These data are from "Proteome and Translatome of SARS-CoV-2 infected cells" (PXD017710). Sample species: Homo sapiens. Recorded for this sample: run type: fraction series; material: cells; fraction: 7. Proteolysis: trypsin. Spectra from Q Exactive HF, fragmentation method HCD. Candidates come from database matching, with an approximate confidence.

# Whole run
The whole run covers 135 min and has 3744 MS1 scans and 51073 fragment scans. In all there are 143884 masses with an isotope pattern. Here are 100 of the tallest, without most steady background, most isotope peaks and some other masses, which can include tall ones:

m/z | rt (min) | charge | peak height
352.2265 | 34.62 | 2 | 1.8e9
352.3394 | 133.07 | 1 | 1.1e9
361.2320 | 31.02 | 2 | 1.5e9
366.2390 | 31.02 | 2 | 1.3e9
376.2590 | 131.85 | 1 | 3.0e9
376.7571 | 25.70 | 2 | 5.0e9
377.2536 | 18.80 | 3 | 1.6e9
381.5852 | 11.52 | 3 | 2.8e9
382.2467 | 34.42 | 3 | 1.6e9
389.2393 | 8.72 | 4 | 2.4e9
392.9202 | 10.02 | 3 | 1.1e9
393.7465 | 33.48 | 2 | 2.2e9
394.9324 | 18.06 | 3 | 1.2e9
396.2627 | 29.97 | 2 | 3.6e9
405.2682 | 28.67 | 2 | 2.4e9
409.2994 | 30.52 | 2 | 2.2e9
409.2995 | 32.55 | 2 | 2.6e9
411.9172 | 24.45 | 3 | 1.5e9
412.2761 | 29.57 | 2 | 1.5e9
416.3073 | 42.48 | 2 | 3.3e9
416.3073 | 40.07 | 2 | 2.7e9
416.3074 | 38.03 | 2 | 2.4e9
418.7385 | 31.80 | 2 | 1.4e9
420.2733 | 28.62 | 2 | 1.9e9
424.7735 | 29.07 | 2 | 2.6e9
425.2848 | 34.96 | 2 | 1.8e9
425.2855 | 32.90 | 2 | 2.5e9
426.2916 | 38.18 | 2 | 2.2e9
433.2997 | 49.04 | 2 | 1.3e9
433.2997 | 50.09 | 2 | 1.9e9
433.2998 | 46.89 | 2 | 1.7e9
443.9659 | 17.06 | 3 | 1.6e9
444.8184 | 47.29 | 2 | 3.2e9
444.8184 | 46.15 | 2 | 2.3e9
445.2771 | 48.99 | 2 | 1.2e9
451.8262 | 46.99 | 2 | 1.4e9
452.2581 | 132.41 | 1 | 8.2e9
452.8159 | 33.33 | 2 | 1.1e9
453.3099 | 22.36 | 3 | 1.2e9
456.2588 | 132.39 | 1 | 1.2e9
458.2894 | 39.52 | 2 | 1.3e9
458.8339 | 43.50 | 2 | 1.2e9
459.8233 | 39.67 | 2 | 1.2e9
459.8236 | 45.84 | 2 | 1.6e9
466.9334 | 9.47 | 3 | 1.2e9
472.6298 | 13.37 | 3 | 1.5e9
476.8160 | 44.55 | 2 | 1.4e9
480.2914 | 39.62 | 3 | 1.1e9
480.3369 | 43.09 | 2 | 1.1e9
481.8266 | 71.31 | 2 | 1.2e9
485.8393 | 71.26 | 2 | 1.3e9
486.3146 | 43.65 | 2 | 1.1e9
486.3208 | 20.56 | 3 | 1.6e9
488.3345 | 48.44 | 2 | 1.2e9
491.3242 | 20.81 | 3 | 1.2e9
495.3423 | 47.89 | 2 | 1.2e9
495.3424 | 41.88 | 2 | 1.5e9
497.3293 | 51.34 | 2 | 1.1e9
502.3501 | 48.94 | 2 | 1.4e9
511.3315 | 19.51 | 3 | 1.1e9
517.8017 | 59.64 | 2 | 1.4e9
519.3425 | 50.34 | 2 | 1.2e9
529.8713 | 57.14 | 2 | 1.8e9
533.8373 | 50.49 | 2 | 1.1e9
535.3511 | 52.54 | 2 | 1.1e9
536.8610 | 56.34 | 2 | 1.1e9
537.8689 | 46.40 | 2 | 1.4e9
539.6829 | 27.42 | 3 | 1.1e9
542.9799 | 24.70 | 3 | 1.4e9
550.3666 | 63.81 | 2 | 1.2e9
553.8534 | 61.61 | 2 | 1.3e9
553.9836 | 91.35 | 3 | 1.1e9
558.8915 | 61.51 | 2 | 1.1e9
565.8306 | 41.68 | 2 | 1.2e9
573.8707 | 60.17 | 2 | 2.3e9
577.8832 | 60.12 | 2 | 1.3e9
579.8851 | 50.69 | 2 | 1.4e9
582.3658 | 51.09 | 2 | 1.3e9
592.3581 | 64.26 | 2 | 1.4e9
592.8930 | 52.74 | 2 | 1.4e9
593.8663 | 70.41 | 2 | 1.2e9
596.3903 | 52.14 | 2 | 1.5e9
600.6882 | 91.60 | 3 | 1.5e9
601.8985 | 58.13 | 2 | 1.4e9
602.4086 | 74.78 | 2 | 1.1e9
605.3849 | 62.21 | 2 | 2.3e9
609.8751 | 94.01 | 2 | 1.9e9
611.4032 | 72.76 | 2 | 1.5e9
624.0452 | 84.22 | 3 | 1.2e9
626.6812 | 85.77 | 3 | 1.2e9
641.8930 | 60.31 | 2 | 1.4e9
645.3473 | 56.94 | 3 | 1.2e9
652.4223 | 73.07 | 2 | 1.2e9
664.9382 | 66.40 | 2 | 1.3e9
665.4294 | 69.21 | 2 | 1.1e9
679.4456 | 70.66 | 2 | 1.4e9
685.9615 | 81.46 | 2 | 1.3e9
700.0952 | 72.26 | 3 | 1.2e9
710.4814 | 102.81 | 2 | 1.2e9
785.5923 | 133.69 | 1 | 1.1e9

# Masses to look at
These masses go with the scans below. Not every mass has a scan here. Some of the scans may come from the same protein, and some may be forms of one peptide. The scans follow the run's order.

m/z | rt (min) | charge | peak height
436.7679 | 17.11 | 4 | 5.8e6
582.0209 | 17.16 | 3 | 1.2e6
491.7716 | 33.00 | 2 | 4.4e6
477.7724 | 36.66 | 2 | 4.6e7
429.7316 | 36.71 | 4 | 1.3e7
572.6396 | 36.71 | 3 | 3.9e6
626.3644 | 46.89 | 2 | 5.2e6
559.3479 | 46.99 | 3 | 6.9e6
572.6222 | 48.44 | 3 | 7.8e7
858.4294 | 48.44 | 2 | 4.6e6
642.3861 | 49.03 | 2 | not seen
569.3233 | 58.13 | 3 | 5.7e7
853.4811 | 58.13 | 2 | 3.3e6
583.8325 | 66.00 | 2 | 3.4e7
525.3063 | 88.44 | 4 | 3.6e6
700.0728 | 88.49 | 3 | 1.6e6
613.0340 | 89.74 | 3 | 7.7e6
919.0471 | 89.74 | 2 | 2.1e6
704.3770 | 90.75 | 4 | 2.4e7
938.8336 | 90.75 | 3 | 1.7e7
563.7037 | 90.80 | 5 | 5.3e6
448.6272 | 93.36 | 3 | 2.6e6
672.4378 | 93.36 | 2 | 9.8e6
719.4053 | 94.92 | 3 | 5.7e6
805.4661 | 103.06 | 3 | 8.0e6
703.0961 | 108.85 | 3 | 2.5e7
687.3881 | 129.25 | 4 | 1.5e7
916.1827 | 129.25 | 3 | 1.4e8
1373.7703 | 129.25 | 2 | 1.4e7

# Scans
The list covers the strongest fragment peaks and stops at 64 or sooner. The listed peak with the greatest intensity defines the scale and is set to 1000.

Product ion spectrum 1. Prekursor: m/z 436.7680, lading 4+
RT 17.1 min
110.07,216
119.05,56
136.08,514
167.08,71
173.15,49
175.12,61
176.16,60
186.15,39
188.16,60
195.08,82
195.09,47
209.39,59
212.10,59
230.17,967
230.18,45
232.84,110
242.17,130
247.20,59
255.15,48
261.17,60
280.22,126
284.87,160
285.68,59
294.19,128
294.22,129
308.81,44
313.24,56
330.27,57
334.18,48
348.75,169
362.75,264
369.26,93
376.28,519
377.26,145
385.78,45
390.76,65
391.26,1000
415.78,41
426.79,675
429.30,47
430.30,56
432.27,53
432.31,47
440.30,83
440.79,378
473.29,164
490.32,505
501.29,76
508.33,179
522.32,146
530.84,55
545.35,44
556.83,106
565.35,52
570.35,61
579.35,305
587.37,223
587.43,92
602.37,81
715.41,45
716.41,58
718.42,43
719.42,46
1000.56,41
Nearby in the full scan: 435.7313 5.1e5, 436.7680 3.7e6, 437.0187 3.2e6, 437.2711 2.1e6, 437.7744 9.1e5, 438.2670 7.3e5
Leading candidate: [+229.1629]-K[+229.1629]HGVYNPNK[+229.1629]
ID confidence: 0.99
From: Malate dehydrogenase, mitochondrial (MDH2, P40926)
Assigned peaks: 110.07 (H immonium), 136.08 (Y immonium), 195.09 (internal-HG), 212.10 (internal-NP), 230.17 (tag ion), 242.17 (b2+++), 261.17 (b3+++), 285.68 (y3-NH3++), 294.19 (y3++), 294.22 (b1++), 362.75 (b2++), 376.28 (y1), 391.26 (b3++), 432.27 (prec-H2O++++), 440.79 (b4++), 473.29 (y2-NH3), 490.32 (y2), 522.32 (b5++), 570.35 (y3-NH3), 579.35 (b6++), 587.37 (y3), 587.43 (b1)

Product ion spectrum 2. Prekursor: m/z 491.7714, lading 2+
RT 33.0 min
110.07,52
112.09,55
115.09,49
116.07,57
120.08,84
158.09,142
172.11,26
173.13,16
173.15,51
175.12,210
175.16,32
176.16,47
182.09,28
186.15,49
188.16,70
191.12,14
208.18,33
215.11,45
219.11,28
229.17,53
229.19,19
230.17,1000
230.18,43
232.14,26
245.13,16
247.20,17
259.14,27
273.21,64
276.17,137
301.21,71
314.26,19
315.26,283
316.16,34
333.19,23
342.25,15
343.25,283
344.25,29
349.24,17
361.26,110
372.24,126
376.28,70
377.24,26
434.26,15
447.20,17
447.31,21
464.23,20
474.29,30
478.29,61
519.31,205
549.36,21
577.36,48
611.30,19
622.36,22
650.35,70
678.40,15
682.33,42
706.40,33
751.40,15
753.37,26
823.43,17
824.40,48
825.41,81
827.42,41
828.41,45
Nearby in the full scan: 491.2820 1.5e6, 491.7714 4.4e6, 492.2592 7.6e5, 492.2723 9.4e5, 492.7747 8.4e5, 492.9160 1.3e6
Leading candidate: [+229.1629]-AAFMTGR
ID confidence: 0.99
From: Steryl-sulfatase (STS, P08842)
Assigned peaks: 112.09 (R-NH3 immonium), 120.08 (F immonium), 158.09 (y1-NH3), 175.12 (y1), 215.11 (y2-NH3), 230.17 (tag ion), 232.14 (y2), 273.21 (a1), 301.21 (b1), 316.16 (y3-NH3), 333.19 (y3), 344.25 (a2), 372.24 (b2), 447.20 (y4-NH3), 464.23 (y4), 519.31 (b3), 611.30 (y5), 622.36 (a4), 650.35 (b4), 682.33 (y6), 751.40 (b5)

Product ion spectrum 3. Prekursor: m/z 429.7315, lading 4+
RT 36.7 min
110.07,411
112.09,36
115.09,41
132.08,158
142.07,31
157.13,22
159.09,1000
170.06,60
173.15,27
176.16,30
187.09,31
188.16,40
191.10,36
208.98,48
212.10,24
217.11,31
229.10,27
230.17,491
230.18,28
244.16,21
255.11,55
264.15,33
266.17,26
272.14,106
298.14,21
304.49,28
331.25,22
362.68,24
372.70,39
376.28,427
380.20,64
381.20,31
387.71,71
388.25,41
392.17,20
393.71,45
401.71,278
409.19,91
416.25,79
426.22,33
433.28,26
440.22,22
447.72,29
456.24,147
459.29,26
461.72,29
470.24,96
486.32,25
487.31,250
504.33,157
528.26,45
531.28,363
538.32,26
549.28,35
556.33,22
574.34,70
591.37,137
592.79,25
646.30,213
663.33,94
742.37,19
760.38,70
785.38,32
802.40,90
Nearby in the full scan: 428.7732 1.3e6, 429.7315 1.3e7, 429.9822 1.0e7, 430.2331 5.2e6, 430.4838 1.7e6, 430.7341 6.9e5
Leading candidate: [+229.1629]-WDDRHWSQK[+229.1629]
ID confidence: 0.99
From: Probable ATP-dependent RNA helicase DDX23 (DDX23, Q9BUQ8)
Assigned peaks: 110.07 (H immonium), 112.09 (R-NH3 immonium), 159.09 (W immonium), 230.17 (tag ion), 244.16 (y2-NH3++), 272.14 (internal-DR), 376.28 (y1), 388.25 (a1), 401.71 (b4++), 409.19 (internal-DRH), 416.25 (b1), 461.72 (b5-NH3++), 470.24 (b5++), 486.32 (y2-H2O), 487.31 (y2-NH3), 504.33 (y2), 531.28 (b2), 574.34 (y3-NH3), 591.37 (y3), 646.30 (b3), 785.38 (b4-NH3), 802.40 (b4)

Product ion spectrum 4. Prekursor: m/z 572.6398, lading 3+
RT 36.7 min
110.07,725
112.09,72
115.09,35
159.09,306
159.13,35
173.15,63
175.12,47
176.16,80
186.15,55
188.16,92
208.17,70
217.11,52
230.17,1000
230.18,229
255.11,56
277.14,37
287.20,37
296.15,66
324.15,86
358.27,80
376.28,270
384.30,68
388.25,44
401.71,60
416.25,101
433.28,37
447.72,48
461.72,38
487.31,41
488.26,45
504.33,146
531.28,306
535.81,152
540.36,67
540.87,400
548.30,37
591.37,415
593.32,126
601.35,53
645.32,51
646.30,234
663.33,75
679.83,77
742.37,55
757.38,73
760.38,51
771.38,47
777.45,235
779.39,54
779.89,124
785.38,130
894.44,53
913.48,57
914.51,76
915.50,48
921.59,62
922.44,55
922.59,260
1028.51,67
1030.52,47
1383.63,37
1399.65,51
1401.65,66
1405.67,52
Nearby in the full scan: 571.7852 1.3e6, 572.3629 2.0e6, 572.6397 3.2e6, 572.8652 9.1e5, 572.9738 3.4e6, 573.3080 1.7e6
The same neutral mass as scan 3, in a different charge state and at about the same time. Recurring here: scan 3's b1, b2, b3, b4++, y1, y2 and y3.
Leading candidate: [+229.1629]-WDDRHWSQK[+229.1629]
ID confidence: 0.99
From: Probable ATP-dependent RNA helicase DDX23 (DDX23, Q9BUQ8)
Assigned peaks: 110.07 (H immonium), 112.09 (R-NH3 immonium), 159.09 (W immonium), 230.17 (tag ion), 296.15 (internal-HW-CO), 324.15 (internal-HW), 376.28 (y1), 388.25 (a1), 401.71 (b4++), 416.25 (b1), 461.72 (b5-NH3++), 487.31 (y2-NH3), 504.33 (y2), 531.28 (b2), 535.81 (y6++), 591.37 (y3), 593.32 (y7++), 646.30 (b3), 777.45 (y4), 785.38 (b4-NH3), 914.51 (y5), 922.44 (b5-NH3)

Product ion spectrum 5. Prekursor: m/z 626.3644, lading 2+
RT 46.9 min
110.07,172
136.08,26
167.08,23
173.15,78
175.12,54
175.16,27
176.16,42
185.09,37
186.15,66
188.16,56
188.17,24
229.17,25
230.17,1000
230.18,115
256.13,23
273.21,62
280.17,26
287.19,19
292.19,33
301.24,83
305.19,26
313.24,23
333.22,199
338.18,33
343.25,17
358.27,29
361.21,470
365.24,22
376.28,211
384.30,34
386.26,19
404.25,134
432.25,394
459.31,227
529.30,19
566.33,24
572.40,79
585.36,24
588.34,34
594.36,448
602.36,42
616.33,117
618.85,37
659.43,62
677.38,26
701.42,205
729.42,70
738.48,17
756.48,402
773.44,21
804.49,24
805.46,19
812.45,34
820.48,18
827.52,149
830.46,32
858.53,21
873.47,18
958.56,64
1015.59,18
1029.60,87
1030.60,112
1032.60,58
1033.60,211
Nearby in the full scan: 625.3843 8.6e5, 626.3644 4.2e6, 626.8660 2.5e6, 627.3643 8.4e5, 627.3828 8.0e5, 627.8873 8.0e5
Leading candidate: [+229.1629]-MAPSIM[+15.9949]K[+229.1629]
ID confidence: 0.99
From: Syntenin-1 (SDCBP, O00560)
Assigned peaks: 230.17 (tag ion), 256.13 (internal-APS), 333.22 (a1), 358.27 (y1-H2O), 361.21 (b1), 376.28 (y1), 404.25 (a2), 432.25 (b2), 459.31 (y2-CH4SO), 529.30 (b3), 572.40 (y3-CH4SO), 588.34 (a4), 594.36 (prec-CH4SO++), 616.33 (b4), 659.43 (y4-CH4SO), 701.42 (a5), 729.42 (b5), 756.48 (y5-CH4SO), 812.45 (b6-CH4SO), 820.48 (y5), 827.52 (y6-CH4SO)

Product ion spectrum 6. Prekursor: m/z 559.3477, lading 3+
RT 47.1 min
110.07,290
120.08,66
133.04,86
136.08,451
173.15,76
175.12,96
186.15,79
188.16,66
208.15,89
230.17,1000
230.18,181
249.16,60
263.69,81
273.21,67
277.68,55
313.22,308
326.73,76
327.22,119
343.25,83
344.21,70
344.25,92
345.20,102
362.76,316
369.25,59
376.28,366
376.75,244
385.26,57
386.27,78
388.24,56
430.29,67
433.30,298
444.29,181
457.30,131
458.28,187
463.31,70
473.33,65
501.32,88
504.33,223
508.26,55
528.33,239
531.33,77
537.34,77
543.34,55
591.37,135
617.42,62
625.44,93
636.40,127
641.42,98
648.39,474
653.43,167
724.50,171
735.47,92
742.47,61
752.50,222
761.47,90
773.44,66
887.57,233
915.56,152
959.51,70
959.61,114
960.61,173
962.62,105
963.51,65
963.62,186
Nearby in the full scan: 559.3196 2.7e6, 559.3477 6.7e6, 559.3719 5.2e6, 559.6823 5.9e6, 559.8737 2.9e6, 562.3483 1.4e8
Leading candidate: [+229.1629]-RPAVVYIGSAGK[+229.1629]
ID confidence: 0.99
From: Probable ATP-dependent RNA helicase DDX23 (DDX23, Q9BUQ8)
Assigned peaks: 136.08 (Y immonium), 230.17 (tag ion), 277.68 (b3++), 327.22 (b4++), 376.28 (y1), 376.75 (b5++), 386.27 (b1), 433.30 (y2), 458.28 (b6++), 504.33 (y3), 537.34 (b3-NH3), 543.34 (b8++), 591.37 (y4), 625.44 (a4), 636.40 (b4-NH3), 648.39 (y5), 653.43 (b4), 724.50 (a5), 735.47 (b5-NH3), 752.50 (b5), 761.47 (y6), 887.57 (a6), 915.56 (b6)

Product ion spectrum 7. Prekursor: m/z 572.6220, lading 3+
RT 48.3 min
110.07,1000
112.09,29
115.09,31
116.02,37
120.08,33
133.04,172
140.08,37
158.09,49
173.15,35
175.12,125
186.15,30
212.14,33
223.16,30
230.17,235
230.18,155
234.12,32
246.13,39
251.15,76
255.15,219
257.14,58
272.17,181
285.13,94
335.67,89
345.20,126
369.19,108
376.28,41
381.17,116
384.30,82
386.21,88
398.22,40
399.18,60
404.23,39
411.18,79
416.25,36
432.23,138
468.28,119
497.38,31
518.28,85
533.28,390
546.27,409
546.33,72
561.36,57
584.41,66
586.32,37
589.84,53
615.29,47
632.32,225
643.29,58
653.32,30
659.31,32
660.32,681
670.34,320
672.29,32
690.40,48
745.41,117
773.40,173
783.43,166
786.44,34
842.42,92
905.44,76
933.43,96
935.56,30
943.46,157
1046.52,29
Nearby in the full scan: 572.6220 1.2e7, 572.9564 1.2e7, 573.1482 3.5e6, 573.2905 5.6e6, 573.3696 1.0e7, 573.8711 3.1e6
Leading candidate: [+229.1629]-DSNNLC[+57.0215]LHFNPR
ID confidence: 0.99
From: Galectin-1 (LGALS1, P09382)
Assigned peaks: 110.07 (H immonium), 112.09 (R-NH3 immonium), 120.08 (F immonium), 133.04 (C(cam) immonium), 158.09 (y1-NH3), 175.12 (y1), 223.16 (internal-LH-CO), 230.17 (tag ion), 251.15 (internal-LH), 255.15 (y2-NH3), 257.14 (internal-HF-CO), 272.17 (y2), 285.13 (internal-HF), 335.67 (y5++), 345.20 (b1), 369.19 (y3-NH3), 386.21 (y3), 398.22 (internal-LHF), 399.18 (internal-HFN), 404.23 (a2), 411.18 (internal-C[+57.0215]LH), 432.23 (b2), 518.28 (a3), 533.28 (y4), 546.27 (b3), 632.32 (a4), 643.29 (b4-NH3), 653.32 (y5-NH3), 660.32 (b4), 670.34 (y5), 745.41 (a5), 773.40 (b5), 783.43 (y6), 905.44 (a6), 933.43 (b6), 943.46 (y7), 1046.52 (b7)

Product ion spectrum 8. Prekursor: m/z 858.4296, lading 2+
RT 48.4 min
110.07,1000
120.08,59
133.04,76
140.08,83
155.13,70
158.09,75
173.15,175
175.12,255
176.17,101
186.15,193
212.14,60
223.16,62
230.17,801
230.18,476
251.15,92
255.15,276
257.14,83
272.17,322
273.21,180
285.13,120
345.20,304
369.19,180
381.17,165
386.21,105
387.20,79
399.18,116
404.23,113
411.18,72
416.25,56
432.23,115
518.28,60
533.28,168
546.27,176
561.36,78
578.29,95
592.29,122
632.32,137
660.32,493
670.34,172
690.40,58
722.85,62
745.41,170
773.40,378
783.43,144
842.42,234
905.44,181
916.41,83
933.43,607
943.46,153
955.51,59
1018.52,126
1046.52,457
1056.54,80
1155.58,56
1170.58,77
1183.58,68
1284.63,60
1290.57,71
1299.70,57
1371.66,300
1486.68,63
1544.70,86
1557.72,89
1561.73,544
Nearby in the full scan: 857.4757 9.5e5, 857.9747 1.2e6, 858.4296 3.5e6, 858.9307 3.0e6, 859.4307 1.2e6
Same neutral mass as scan 7, in a different charge state and at about the same time. The peaks in common include scan 7's b7, y1, y2, y3, y4, y5, y6 and y7.
Leading candidate: [+229.1629]-DSNNLC[+57.0215]LHFNPR
ID confidence: 0.99
From: Galectin-1 (LGALS1, P09382)
Assigned peaks: 110.07 (H immonium), 120.08 (F immonium), 133.04 (C(cam) immonium), 158.09 (y1-NH3), 175.12 (y1), 223.16 (internal-LH-CO), 230.17 (tag ion), 251.15 (internal-LH), 255.15 (y2-NH3), 257.14 (internal-HF-CO), 272.17 (y2), 285.13 (internal-HF), 345.20 (b1), 369.19 (y3-NH3), 386.21 (y3), 387.20 (internal-LC[+57.0215]L), 399.18 (internal-HFN), 404.23 (a2), 411.18 (internal-C[+57.0215]LH), 432.23 (b2), 518.28 (a3), 533.28 (y4), 546.27 (b3), 592.29 (b8++), 632.32 (a4), 660.32 (b4), 670.34 (y5), 722.85 (b10++), 745.41 (a5), 773.40 (b5), 783.43 (y6), 905.44 (a6), 916.41 (b6-NH3), 933.43 (b6), 943.46 (y7), 1018.52 (a7), 1046.52 (b7), 1056.54 (y8), 1155.58 (a8), 1170.58 (y9), 1183.58 (b8), 1284.63 (y10), 1371.66 (y11)

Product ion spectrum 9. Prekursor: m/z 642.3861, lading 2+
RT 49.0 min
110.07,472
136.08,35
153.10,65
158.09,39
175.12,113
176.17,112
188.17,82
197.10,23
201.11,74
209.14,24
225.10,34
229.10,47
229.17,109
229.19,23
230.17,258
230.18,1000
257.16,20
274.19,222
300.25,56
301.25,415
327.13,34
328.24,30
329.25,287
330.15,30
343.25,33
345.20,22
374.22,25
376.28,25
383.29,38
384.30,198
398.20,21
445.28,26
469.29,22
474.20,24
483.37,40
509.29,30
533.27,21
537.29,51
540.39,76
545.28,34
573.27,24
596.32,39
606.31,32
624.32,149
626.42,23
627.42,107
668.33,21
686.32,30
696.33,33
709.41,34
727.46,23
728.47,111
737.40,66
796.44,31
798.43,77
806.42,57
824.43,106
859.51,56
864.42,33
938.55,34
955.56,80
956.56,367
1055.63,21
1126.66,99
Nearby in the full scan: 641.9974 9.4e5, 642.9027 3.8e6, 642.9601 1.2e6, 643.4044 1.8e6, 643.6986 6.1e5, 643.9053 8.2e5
Leading candidate: unknown

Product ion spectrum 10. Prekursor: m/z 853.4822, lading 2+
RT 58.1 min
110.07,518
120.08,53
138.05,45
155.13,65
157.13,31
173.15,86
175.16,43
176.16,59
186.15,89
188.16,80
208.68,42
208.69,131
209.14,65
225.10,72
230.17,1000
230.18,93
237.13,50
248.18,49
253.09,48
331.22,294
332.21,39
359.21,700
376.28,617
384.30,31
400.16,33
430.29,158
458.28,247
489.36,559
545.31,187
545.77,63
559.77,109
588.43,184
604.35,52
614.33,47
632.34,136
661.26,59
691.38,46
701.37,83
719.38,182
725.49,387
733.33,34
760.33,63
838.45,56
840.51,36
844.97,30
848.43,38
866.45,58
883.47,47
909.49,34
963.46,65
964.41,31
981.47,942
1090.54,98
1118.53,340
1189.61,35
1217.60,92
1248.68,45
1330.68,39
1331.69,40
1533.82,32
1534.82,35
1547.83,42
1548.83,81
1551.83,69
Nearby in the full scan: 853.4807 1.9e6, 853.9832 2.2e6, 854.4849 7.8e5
Leading candidate: [+229.1629]-EVSSSFDHVIK[+229.1629]
ID confidence: 0.99
From: Mitochondrial carrier homolog 2 (MTCH2, Q9Y6C9)
Assigned peaks: 110.07 (H immonium), 120.08 (F immonium), 209.14 (internal-HV-CO), 225.10 (internal-DH-CO), 230.17 (tag ion), 237.13 (internal-HV), 253.09 (internal-DH), 331.22 (a1), 359.21 (b1), 376.28 (y1), 400.16 (internal-FDH), 430.29 (a2), 458.28 (b2), 489.36 (y2), 545.31 (b3), 559.77 (b8++), 588.43 (y3), 604.35 (a4), 614.33 (b4-H2O), 632.34 (b4), 691.38 (a5), 701.37 (b5-H2O), 719.38 (b5), 725.49 (y4), 838.45 (a6), 840.51 (y5), 844.97 (prec-NH3++), 848.43 (b6-H2O), 866.45 (b6), 963.46 (b7-H2O), 981.47 (b7), 1090.54 (a8), 1118.53 (b8), 1189.61 (a9), 1217.60 (b9), 1248.68 (y9), 1330.68 (b10), 1331.69 (b10 13C)

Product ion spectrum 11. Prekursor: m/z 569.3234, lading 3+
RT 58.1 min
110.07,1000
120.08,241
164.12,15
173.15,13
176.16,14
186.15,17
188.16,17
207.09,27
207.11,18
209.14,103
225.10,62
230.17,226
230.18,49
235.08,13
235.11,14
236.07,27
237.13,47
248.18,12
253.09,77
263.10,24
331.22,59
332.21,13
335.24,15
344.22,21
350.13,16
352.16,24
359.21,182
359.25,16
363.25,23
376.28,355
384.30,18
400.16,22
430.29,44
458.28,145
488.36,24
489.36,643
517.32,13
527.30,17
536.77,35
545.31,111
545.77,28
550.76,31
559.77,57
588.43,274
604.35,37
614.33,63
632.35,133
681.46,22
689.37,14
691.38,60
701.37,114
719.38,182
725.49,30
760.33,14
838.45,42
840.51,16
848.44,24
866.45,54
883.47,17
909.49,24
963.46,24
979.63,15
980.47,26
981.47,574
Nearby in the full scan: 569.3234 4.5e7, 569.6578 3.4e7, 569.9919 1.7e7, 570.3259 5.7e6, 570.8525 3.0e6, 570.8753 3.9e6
The same neutral mass as scan 10, at another charge and at about the same time. The peaks in common include that scan's b6, b7, b8++, y1, y2, y3, y4 and y5.
Leading candidate: [+229.1629]-EVSSSFDHVIK[+229.1629]
ID confidence: 0.99
From: Mitochondrial carrier homolog 2 (MTCH2, Q9Y6C9)
Assigned peaks: 110.07 (H immonium), 120.08 (F immonium), 207.11 (internal-SF-CO), 209.14 (internal-HV-CO), 225.10 (internal-DH-CO), 230.17 (tag ion), 235.11 (internal-SF), 237.13 (internal-HV), 253.09 (internal-DH), 263.10 (internal-FD), 331.22 (a1), 350.13 (internal-SFD), 352.16 (internal-DHV), 359.21 (b1), 359.25 (y1-NH3), 363.25 (y4++), 376.28 (y1), 400.16 (internal-FDH), 430.29 (a2), 458.28 (b2), 489.36 (y2), 517.32 (a3), 527.30 (b3-H2O), 545.31 (b3), 550.76 (b8-H2O++), 559.77 (b8++), 588.43 (y3), 604.35 (a4), 614.33 (b4-H2O), 632.35 (b4), 691.38 (a5), 701.37 (b5-H2O), 719.38 (b5), 725.49 (y4), 838.45 (a6), 840.51 (y5), 848.44 (b6-H2O), 866.45 (b6), 963.46 (b7-H2O), 981.47 (b7)

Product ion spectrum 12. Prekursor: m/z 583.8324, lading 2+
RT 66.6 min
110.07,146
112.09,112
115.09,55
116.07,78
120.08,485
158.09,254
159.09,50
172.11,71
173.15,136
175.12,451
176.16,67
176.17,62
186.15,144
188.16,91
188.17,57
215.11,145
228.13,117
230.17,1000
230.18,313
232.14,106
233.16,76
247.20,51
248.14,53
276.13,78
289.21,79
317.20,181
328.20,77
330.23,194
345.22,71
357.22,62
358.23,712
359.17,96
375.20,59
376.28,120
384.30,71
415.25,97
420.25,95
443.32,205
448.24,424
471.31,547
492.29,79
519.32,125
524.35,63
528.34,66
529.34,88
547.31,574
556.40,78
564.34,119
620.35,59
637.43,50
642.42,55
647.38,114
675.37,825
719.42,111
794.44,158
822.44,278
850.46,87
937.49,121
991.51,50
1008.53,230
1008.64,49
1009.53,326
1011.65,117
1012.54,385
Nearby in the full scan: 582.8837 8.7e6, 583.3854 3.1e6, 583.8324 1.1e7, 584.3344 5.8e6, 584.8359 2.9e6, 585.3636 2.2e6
Leading candidate: [+229.1629]-SMVQFIGR
ID confidence: 0.99
From: Mitochondrial carrier homolog 2 (MTCH2, Q9Y6C9)
Assigned peaks: 112.09 (R-NH3 immonium), 120.08 (F immonium), 158.09 (y1-NH3), 175.12 (y1), 215.11 (y2-NH3), 230.17 (tag ion), 232.14 (y2), 289.21 (a1), 317.20 (b1), 328.20 (y3-NH3), 345.22 (y3), 359.17 (internal-MVQ), 375.20 (internal-VQF), 420.25 (a2), 448.24 (b2), 492.29 (y4), 519.32 (a3), 547.31 (b3), 620.35 (y5), 647.38 (a4), 675.37 (b4), 719.42 (y6), 794.44 (a5), 822.44 (b5), 850.46 (y7)

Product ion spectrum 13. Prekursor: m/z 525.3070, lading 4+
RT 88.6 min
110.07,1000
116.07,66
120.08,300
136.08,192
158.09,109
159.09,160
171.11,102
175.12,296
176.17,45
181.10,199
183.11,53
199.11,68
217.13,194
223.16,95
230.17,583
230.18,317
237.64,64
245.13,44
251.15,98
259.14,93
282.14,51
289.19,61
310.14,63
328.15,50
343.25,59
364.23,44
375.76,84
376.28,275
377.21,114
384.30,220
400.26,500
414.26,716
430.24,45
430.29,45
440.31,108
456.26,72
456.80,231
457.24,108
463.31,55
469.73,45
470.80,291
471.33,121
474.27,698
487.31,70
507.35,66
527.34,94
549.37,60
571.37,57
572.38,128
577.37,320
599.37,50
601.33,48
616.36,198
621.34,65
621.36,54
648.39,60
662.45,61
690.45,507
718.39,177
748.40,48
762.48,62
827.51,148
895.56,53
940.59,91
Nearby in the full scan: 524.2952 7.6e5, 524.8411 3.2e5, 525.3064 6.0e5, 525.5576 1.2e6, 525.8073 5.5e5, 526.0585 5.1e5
Leading candidate: [+229.1629]-PLHLHIIPTEPFPTTR
ID confidence: 0.99
From: RNA helicase aquarius (AQR, O60306)
Assigned peaks: 110.07 (H immonium), 120.08 (F immonium), 158.09 (y1-NH3), 171.11 (internal-PT-CO), 175.12 (y1), 181.10 (internal-PT-H2O), 199.11 (internal-PT), 217.13 (internal-PF-CO), 223.16 (internal-LH-CO), 230.17 (tag ion), 237.64 (y4++), 245.13 (internal-PF), 251.15 (internal-LH), 259.14 (y2-NH3), 289.19 (b3++), 310.14 (internal-PTE-H2O), 328.15 (internal-PTE), 364.23 (internal-LHL), 377.21 (y3), 414.26 (b5++), 440.31 (b2), 456.26 (y4-H2O), 457.24 (y4-NH3), 470.80 (b6++), 474.27 (y4), 527.34 (b7++), 549.37 (a3), 577.37 (b3), 621.34 (y5), 662.45 (a4), 690.45 (b4), 718.39 (y6), 827.51 (b5), 940.59 (b6)

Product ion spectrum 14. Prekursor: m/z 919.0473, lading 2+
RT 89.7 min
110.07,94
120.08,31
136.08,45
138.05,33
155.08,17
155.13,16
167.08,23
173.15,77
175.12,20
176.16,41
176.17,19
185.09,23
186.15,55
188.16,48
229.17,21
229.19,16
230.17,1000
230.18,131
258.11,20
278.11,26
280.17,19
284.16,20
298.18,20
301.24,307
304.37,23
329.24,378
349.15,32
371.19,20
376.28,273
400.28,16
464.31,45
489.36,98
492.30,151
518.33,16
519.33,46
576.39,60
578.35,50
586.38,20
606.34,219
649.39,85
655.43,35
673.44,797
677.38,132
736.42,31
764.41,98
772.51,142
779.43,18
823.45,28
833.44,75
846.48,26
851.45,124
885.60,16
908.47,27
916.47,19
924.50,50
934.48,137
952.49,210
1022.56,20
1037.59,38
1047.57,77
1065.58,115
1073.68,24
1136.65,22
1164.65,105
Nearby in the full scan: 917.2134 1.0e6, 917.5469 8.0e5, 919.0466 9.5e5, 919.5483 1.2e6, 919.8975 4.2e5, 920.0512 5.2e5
Leading candidate: [+229.1629]-VYNASSTIVPSLK[+229.1629]
ID confidence: 0.99
From: Aladin (AAAS, Q9NRG9)
Assigned peaks: 136.08 (Y immonium), 167.08 (internal-PS-H2O), 185.09 (internal-PS), 230.17 (tag ion), 278.11 (internal-YN), 280.17 (internal-PSL-H2O), 284.16 (internal-VPS), 298.18 (internal-PSL), 301.24 (a1), 329.24 (b1), 349.15 (internal-YNA), 376.28 (y1), 464.31 (a2), 489.36 (y2), 492.30 (b2), 576.39 (y3), 578.35 (a3), 606.34 (b3), 649.39 (a4), 655.43 (y4-H2O), 673.44 (y4), 677.38 (b4), 736.42 (a5), 764.41 (b5), 772.51 (y5), 823.45 (a6), 833.44 (b6-H2O), 851.45 (b6), 885.60 (y6), 924.50 (a7), 934.48 (b7-H2O), 952.49 (b7), 1037.59 (a8), 1047.57 (b8-H2O), 1065.58 (b8), 1073.68 (y8), 1136.65 (a9), 1164.65 (b9)

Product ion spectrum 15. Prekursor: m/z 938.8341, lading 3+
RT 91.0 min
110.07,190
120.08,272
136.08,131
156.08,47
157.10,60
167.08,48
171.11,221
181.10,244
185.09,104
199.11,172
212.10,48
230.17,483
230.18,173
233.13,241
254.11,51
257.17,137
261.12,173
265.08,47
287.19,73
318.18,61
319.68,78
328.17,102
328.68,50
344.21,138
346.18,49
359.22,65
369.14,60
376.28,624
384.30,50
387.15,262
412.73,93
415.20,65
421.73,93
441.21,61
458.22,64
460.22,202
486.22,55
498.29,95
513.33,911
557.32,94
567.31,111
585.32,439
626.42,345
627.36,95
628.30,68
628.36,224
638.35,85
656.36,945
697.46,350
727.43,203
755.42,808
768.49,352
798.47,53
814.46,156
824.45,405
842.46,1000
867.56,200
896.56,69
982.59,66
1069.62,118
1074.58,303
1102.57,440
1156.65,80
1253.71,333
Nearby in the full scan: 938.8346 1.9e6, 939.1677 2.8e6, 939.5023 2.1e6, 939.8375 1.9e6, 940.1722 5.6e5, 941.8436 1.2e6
Leading candidate: [+229.1629]-GGPGSAVSPYPTFNPSSDVAALHK[+229.1629]
ID confidence: 0.99
From: Annexin A1 (ANXA1, P04083)
Assigned peaks: 110.07 (H immonium), 120.08 (F immonium), 136.08 (Y immonium), 157.10 (internal-SP-CO), 167.08 (internal-SP-H2O), 171.11 (internal-AV), 181.10 (internal-PT-H2O), 185.09 (internal-SP), 199.11 (internal-PT), 212.10 (internal-NP), 230.17 (tag ion), 233.13 (internal-PY-CO), 257.17 (y2++), 261.12 (internal-PY), 287.19 (b1), 328.17 (internal-PTF-H2O), 344.21 (b2), 346.18 (internal-PTF), 376.28 (y1), 387.15 (internal-PSSD), 460.22 (internal-PTFN), 486.22 (internal-PSSDV), 498.29 (b4), 513.33 (y2), 557.32 (a5), 567.31 (b5-H2O), 585.32 (b5), 626.42 (y3), 627.36 (y10++), 628.36 (a6), 638.35 (b6-H2O), 656.36 (b6), 697.46 (y4), 727.43 (a7), 755.42 (b7), 768.49 (y5), 814.46 (a8), 824.45 (b8-H2O), 842.46 (b8), 867.56 (y6), 982.59 (y7), 1069.62 (y8), 1074.58 (a10), 1102.57 (b10), 1156.65 (y9), 1253.71 (y10)

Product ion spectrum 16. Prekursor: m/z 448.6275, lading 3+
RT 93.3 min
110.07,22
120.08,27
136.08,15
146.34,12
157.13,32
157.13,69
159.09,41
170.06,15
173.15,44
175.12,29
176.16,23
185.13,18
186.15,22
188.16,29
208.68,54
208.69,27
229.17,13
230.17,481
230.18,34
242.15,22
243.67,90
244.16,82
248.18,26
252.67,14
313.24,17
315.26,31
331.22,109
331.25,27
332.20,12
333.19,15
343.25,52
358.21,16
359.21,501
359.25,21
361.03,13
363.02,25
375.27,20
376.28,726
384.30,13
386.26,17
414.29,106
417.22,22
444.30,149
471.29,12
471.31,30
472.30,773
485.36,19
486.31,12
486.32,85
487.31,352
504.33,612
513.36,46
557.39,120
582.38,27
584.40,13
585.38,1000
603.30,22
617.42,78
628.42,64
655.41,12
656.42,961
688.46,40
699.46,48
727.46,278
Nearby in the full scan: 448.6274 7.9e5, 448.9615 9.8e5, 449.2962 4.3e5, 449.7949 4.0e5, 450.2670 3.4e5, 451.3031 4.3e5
Leading candidate: [+229.1629]-ELLAALQK[+229.1629]
ID confidence: 0.99
From: Calcium homeostasis endoplasmic reticulum protein (CHERP, Q8IWX8)
Assigned peaks: 157.13 (internal-LA-CO), 185.13 (internal-LA), 230.17 (tag ion), 242.15 (internal-LQ), 244.16 (y2-NH3++), 252.67 (y2++), 331.22 (a1), 359.21 (b1), 359.25 (y1-NH3), 376.28 (y1), 444.30 (a2), 472.30 (b2), 486.32 (y2-H2O), 487.31 (y2-NH3), 504.33 (y2), 557.39 (a3), 585.38 (b3), 617.42 (y3), 628.42 (a4), 656.42 (b4), 688.46 (y4), 699.46 (a5), 727.46 (b5)

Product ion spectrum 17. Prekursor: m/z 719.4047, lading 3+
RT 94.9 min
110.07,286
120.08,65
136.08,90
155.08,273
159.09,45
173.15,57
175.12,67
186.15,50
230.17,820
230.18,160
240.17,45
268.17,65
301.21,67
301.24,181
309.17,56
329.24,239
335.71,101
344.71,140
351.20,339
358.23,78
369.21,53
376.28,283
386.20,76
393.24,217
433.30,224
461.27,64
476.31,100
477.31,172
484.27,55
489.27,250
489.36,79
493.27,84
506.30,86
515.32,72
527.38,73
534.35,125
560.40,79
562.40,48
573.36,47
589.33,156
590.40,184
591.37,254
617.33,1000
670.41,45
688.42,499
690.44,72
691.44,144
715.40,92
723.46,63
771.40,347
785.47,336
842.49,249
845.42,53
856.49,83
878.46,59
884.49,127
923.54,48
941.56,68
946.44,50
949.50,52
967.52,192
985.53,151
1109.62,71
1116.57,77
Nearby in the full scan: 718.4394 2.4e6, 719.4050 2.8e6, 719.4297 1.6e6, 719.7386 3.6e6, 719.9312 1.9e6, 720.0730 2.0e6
Leading candidate: [+229.1629]-AGMQPGLTMVVGPPGTGK[+229.1629]
ID confidence: 0.99
From: RNA helicase aquarius (AQR, O60306)
Assigned peaks: 155.08 (internal-PG), 230.17 (tag ion), 268.17 (internal-PGL), 301.21 (b1), 335.71 (y5-H2O++), 344.71 (y5++), 351.20 (internal-VGPP), 358.23 (b2), 369.21 (internal-PGLT), 376.28 (y1), 393.24 (y6++), 433.30 (y2), 461.27 (a3), 489.27 (b3), 534.35 (y3), 573.36 (y4-H2O), 589.33 (a4), 591.37 (y4), 617.33 (b4), 670.41 (y5-H2O), 688.42 (y5), 771.40 (b6), 785.47 (y6), 842.49 (y7), 856.49 (a7), 884.49 (b7), 941.56 (y8), 967.52 (b8-H2O), 985.53 (b8), 1116.57 (b9)

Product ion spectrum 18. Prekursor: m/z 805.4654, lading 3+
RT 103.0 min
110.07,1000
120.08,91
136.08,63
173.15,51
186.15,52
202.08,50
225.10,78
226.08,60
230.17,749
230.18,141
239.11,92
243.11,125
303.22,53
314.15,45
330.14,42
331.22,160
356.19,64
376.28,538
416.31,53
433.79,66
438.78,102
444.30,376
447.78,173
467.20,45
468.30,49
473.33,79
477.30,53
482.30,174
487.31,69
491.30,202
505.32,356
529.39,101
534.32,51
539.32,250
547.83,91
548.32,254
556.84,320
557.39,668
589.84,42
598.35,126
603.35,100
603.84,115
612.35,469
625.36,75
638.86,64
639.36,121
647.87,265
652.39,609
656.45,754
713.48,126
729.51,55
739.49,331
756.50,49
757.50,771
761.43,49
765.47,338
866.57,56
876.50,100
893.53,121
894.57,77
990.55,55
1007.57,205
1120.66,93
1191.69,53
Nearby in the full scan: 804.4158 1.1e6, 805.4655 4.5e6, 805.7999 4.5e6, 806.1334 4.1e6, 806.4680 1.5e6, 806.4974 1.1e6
Leading candidate: [+229.1629]-TLIVTHSNQALNQLFEK[+229.1629]
ID confidence: 0.99
From: RNA helicase aquarius (AQR, O60306)
Assigned peaks: 110.07 (H immonium), 120.08 (F immonium), 202.08 (internal-SN), 225.10 (internal-HS), 230.17 (tag ion), 239.11 (internal-TH), 243.11 (internal-NQ), 303.22 (a1), 314.15 (internal-NQA), 330.14 (internal-SNQ), 331.22 (b1), 356.19 (internal-LNQ), 376.28 (y1), 416.31 (a2), 438.78 (b6-H2O++), 444.30 (b2), 447.78 (b6++), 467.20 (internal-HSNQ), 482.30 (b7-H2O++), 487.31 (y2-H2O), 491.30 (b7++), 505.32 (y2), 529.39 (a3), 539.32 (b8-H2O++), 548.32 (b8++), 557.39 (b3), 603.35 (b9-H2O++), 603.84 (b9-NH3++), 612.35 (b9++), 638.86 (b10-H2O++), 639.36 (b10-NH3++), 647.87 (b10++), 652.39 (y3), 656.45 (b4), 729.51 (a5), 739.49 (b5-H2O), 757.50 (b5), 761.43 (b12++), 765.47 (y4), 866.57 (a6), 876.50 (y5-NH3), 893.53 (y5), 894.57 (b6), 990.55 (y6-NH3), 1007.57 (y6), 1120.66 (y7), 1191.69 (y8)

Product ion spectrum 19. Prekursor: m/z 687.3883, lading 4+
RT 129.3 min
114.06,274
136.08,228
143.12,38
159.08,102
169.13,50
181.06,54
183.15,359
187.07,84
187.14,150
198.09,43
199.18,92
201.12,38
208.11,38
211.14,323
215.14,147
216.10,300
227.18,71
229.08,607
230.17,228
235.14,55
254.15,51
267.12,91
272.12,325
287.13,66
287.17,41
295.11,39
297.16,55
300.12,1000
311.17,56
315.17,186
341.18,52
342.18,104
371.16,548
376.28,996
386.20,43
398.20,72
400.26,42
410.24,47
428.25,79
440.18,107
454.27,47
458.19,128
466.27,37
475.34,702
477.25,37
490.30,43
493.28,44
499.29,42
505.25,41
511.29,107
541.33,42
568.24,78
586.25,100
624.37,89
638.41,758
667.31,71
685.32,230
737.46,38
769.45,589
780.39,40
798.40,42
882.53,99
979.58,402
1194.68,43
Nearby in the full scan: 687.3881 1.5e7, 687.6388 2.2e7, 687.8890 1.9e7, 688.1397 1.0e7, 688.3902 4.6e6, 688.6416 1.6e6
Leading candidate: [+42.0106]-ADAASQVLLGSGLTILSQPLMYVK[+229.1629]
ID confidence: 0.99
From: Mitochondrial carrier homolog 2 (MTCH2, Q9Y6C9)
Assigned peaks: 114.06 (b1), 136.08 (Y immonium), 159.08 (internal-AS), 183.15 (internal-PL-CO), 187.07 (internal-DA), 187.14 (internal-LT-CO), 198.09 (internal-SQ-H2O), 199.18 (internal-LL-CO), 201.12 (internal-LS), 211.14 (internal-PL), 215.14 (internal-LT), 216.10 (internal-SQ), 227.18 (internal-LL), 229.08 (b2), 230.17 (tag ion), 267.12 (internal-MY-CO), 272.12 (a3), 287.13 (internal-ASQ), 295.11 (internal-MY), 297.16 (internal-SQV-H2O), 300.12 (b3), 315.17 (internal-SQV), 342.18 (internal-PLM), 371.16 (b4), 376.28 (y1), 386.20 (internal-ASQV), 428.25 (internal-SQVL), 440.18 (b5-H2O), 458.19 (b5), 475.34 (y2), 490.30 (y6++), 505.25 (internal-PLMY), 568.24 (b6-H2O), 586.25 (b6), 638.41 (y3), 667.31 (b7-H2O), 685.32 (b7), 769.45 (y4), 780.39 (b8-H2O), 798.40 (b8), 882.53 (y5), 979.58 (y6), 1194.68 (y8)

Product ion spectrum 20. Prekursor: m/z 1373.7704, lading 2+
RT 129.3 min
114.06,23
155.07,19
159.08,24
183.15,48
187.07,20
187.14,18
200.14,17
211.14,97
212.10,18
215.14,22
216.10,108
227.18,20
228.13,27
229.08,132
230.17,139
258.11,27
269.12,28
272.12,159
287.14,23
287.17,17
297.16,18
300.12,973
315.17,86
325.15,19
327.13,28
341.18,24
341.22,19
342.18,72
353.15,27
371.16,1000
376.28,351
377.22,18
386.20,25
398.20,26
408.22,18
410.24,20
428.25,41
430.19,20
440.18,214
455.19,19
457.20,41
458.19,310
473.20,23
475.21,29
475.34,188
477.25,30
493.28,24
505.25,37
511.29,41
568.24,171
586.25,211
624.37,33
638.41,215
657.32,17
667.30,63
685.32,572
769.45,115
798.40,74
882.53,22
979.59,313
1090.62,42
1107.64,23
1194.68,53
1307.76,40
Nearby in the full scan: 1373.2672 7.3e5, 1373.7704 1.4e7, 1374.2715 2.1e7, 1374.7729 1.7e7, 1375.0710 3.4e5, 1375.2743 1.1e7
The same neutral mass as scan 19, at another charge and at about the same time. Shared peaks include that scan's b8, y1, y2, y3, y4, y5, y6 and y8.
Leading candidate: [+42.0106]-ADAASQVLLGSGLTILSQPLMYVK[+229.1629]
ID confidence: 0.99
From: Mitochondrial carrier homolog 2 (MTCH2, Q9Y6C9)
Assigned peaks: 114.06 (b1), 159.08 (internal-AS), 183.15 (internal-PL-CO), 187.07 (internal-DA), 187.14 (internal-LT-CO), 200.14 (internal-QV-CO), 211.14 (internal-PL), 215.14 (internal-LT), 216.10 (internal-SQ), 227.18 (internal-LL), 228.13 (internal-QV), 229.08 (b2), 230.17 (tag ion), 258.11 (internal-DAA), 269.12 (internal-ASQ-H2O), 272.12 (a3), 287.14 (internal-ASQ), 297.16 (internal-SQV-H2O), 300.12 (b3), 315.17 (internal-SQV), 341.22 (internal-QVL), 342.18 (internal-PLM), 353.15 (b4-H2O), 371.16 (b4), 376.28 (y1), 386.20 (internal-ASQV), 428.25 (internal-SQVL), 430.19 (a5), 440.18 (b5-H2O), 458.19 (b5), 475.34 (y2), 505.25 (internal-PLMY), 568.24 (b6-H2O), 586.25 (b6), 638.41 (y3), 657.32 (a7), 667.30 (b7-H2O), 685.32 (b7), 769.45 (y4), 798.40 (b8), 882.53 (y5), 979.59 (y6), 1090.62 (y7-NH3), 1107.64 (y7), 1194.68 (y8), 1307.76 (y9)

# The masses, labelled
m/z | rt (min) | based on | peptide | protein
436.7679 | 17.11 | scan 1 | [+229.1629]-K[+229.1629]HGVYNPNK[+229.1629] | MDH2
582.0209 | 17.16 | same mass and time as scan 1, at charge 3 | [+229.1629]-K[+229.1629]HGVYNPNK[+229.1629] | MDH2
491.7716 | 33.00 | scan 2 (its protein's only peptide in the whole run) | [+229.1629]-AAFMTGR | STS (rests on one peptide)
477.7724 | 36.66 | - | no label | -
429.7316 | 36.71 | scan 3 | [+229.1629]-WDDRHWSQK[+229.1629] | DDX23
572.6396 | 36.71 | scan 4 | [+229.1629]-WDDRHWSQK[+229.1629] | DDX23
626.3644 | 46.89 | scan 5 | [+229.1629]-MAPSIM[+15.9949]K[+229.1629] | SDCBP
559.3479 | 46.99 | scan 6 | [+229.1629]-RPAVVYIGSAGK[+229.1629] | DDX23
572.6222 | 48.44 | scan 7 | [+229.1629]-DSNNLC[+57.0215]LHFNPR | LGALS1
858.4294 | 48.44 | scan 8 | [+229.1629]-DSNNLC[+57.0215]LHFNPR | LGALS1
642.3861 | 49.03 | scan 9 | no label | -
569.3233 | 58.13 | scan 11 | [+229.1629]-EVSSSFDHVIK[+229.1629] | MTCH2
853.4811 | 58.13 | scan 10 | [+229.1629]-EVSSSFDHVIK[+229.1629] | MTCH2
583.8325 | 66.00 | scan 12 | [+229.1629]-SMVQFIGR | MTCH2
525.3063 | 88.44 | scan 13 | [+229.1629]-PLHLHIIPTEPFPTTR | AQR
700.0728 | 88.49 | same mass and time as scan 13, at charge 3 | [+229.1629]-PLHLHIIPTEPFPTTR | AQR
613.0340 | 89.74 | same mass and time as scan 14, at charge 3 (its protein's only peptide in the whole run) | [+229.1629]-VYNASSTIVPSLK[+229.1629] | AAAS (rests on one peptide)
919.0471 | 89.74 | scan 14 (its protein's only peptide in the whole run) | [+229.1629]-VYNASSTIVPSLK[+229.1629] | AAAS (rests on one peptide)
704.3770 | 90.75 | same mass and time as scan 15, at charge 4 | [+229.1629]-GGPGSAVSPYPTFNPSSDVAALHK[+229.1629] | ANXA1
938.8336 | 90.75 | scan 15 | [+229.1629]-GGPGSAVSPYPTFNPSSDVAALHK[+229.1629] | ANXA1
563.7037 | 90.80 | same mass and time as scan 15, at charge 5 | [+229.1629]-GGPGSAVSPYPTFNPSSDVAALHK[+229.1629] | ANXA1
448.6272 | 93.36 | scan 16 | [+229.1629]-ELLAALQK[+229.1629] | CHERP
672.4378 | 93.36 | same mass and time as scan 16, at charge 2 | [+229.1629]-ELLAALQK[+229.1629] | CHERP
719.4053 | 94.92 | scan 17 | [+229.1629]-AGMQPGLTMVVGPPGTGK[+229.1629] | AQR
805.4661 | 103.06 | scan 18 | [+229.1629]-TLIVTHSNQALNQLFEK[+229.1629] | AQR
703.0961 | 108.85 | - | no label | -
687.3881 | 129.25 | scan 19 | [+42.0106]-ADAASQVLLGSGLTILSQPLMYVK[+229.1629] | MTCH2
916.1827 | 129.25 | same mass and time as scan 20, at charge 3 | [+42.0106]-ADAASQVLLGSGLTILSQPLMYVK[+229.1629] | MTCH2
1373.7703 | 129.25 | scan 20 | [+42.0106]-ADAASQVLLGSGLTILSQPLMYVK[+229.1629] | MTCH2

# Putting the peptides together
- Scans 3, 4 and 6: 2 peptides of Probable ATP-dependent RNA helicase DDX23 (DDX23, Q9BUQ8). These scans cover residues 352-360 and 623-634 of its 820 residues.
- Scans 10, 11, 12, 19 and 20: 3 peptides of Mitochondrial carrier homolog 2 (MTCH2, Q9Y6C9). These scans cover residues 2-25, 112-122 and 148-155 of its 303 residues.
- Scans 13, 17 and 18: 3 peptides of RNA helicase aquarius (AQR, O60306). These scans cover residues 812-829, 849-865 and 1327-1342 of its 1485 residues.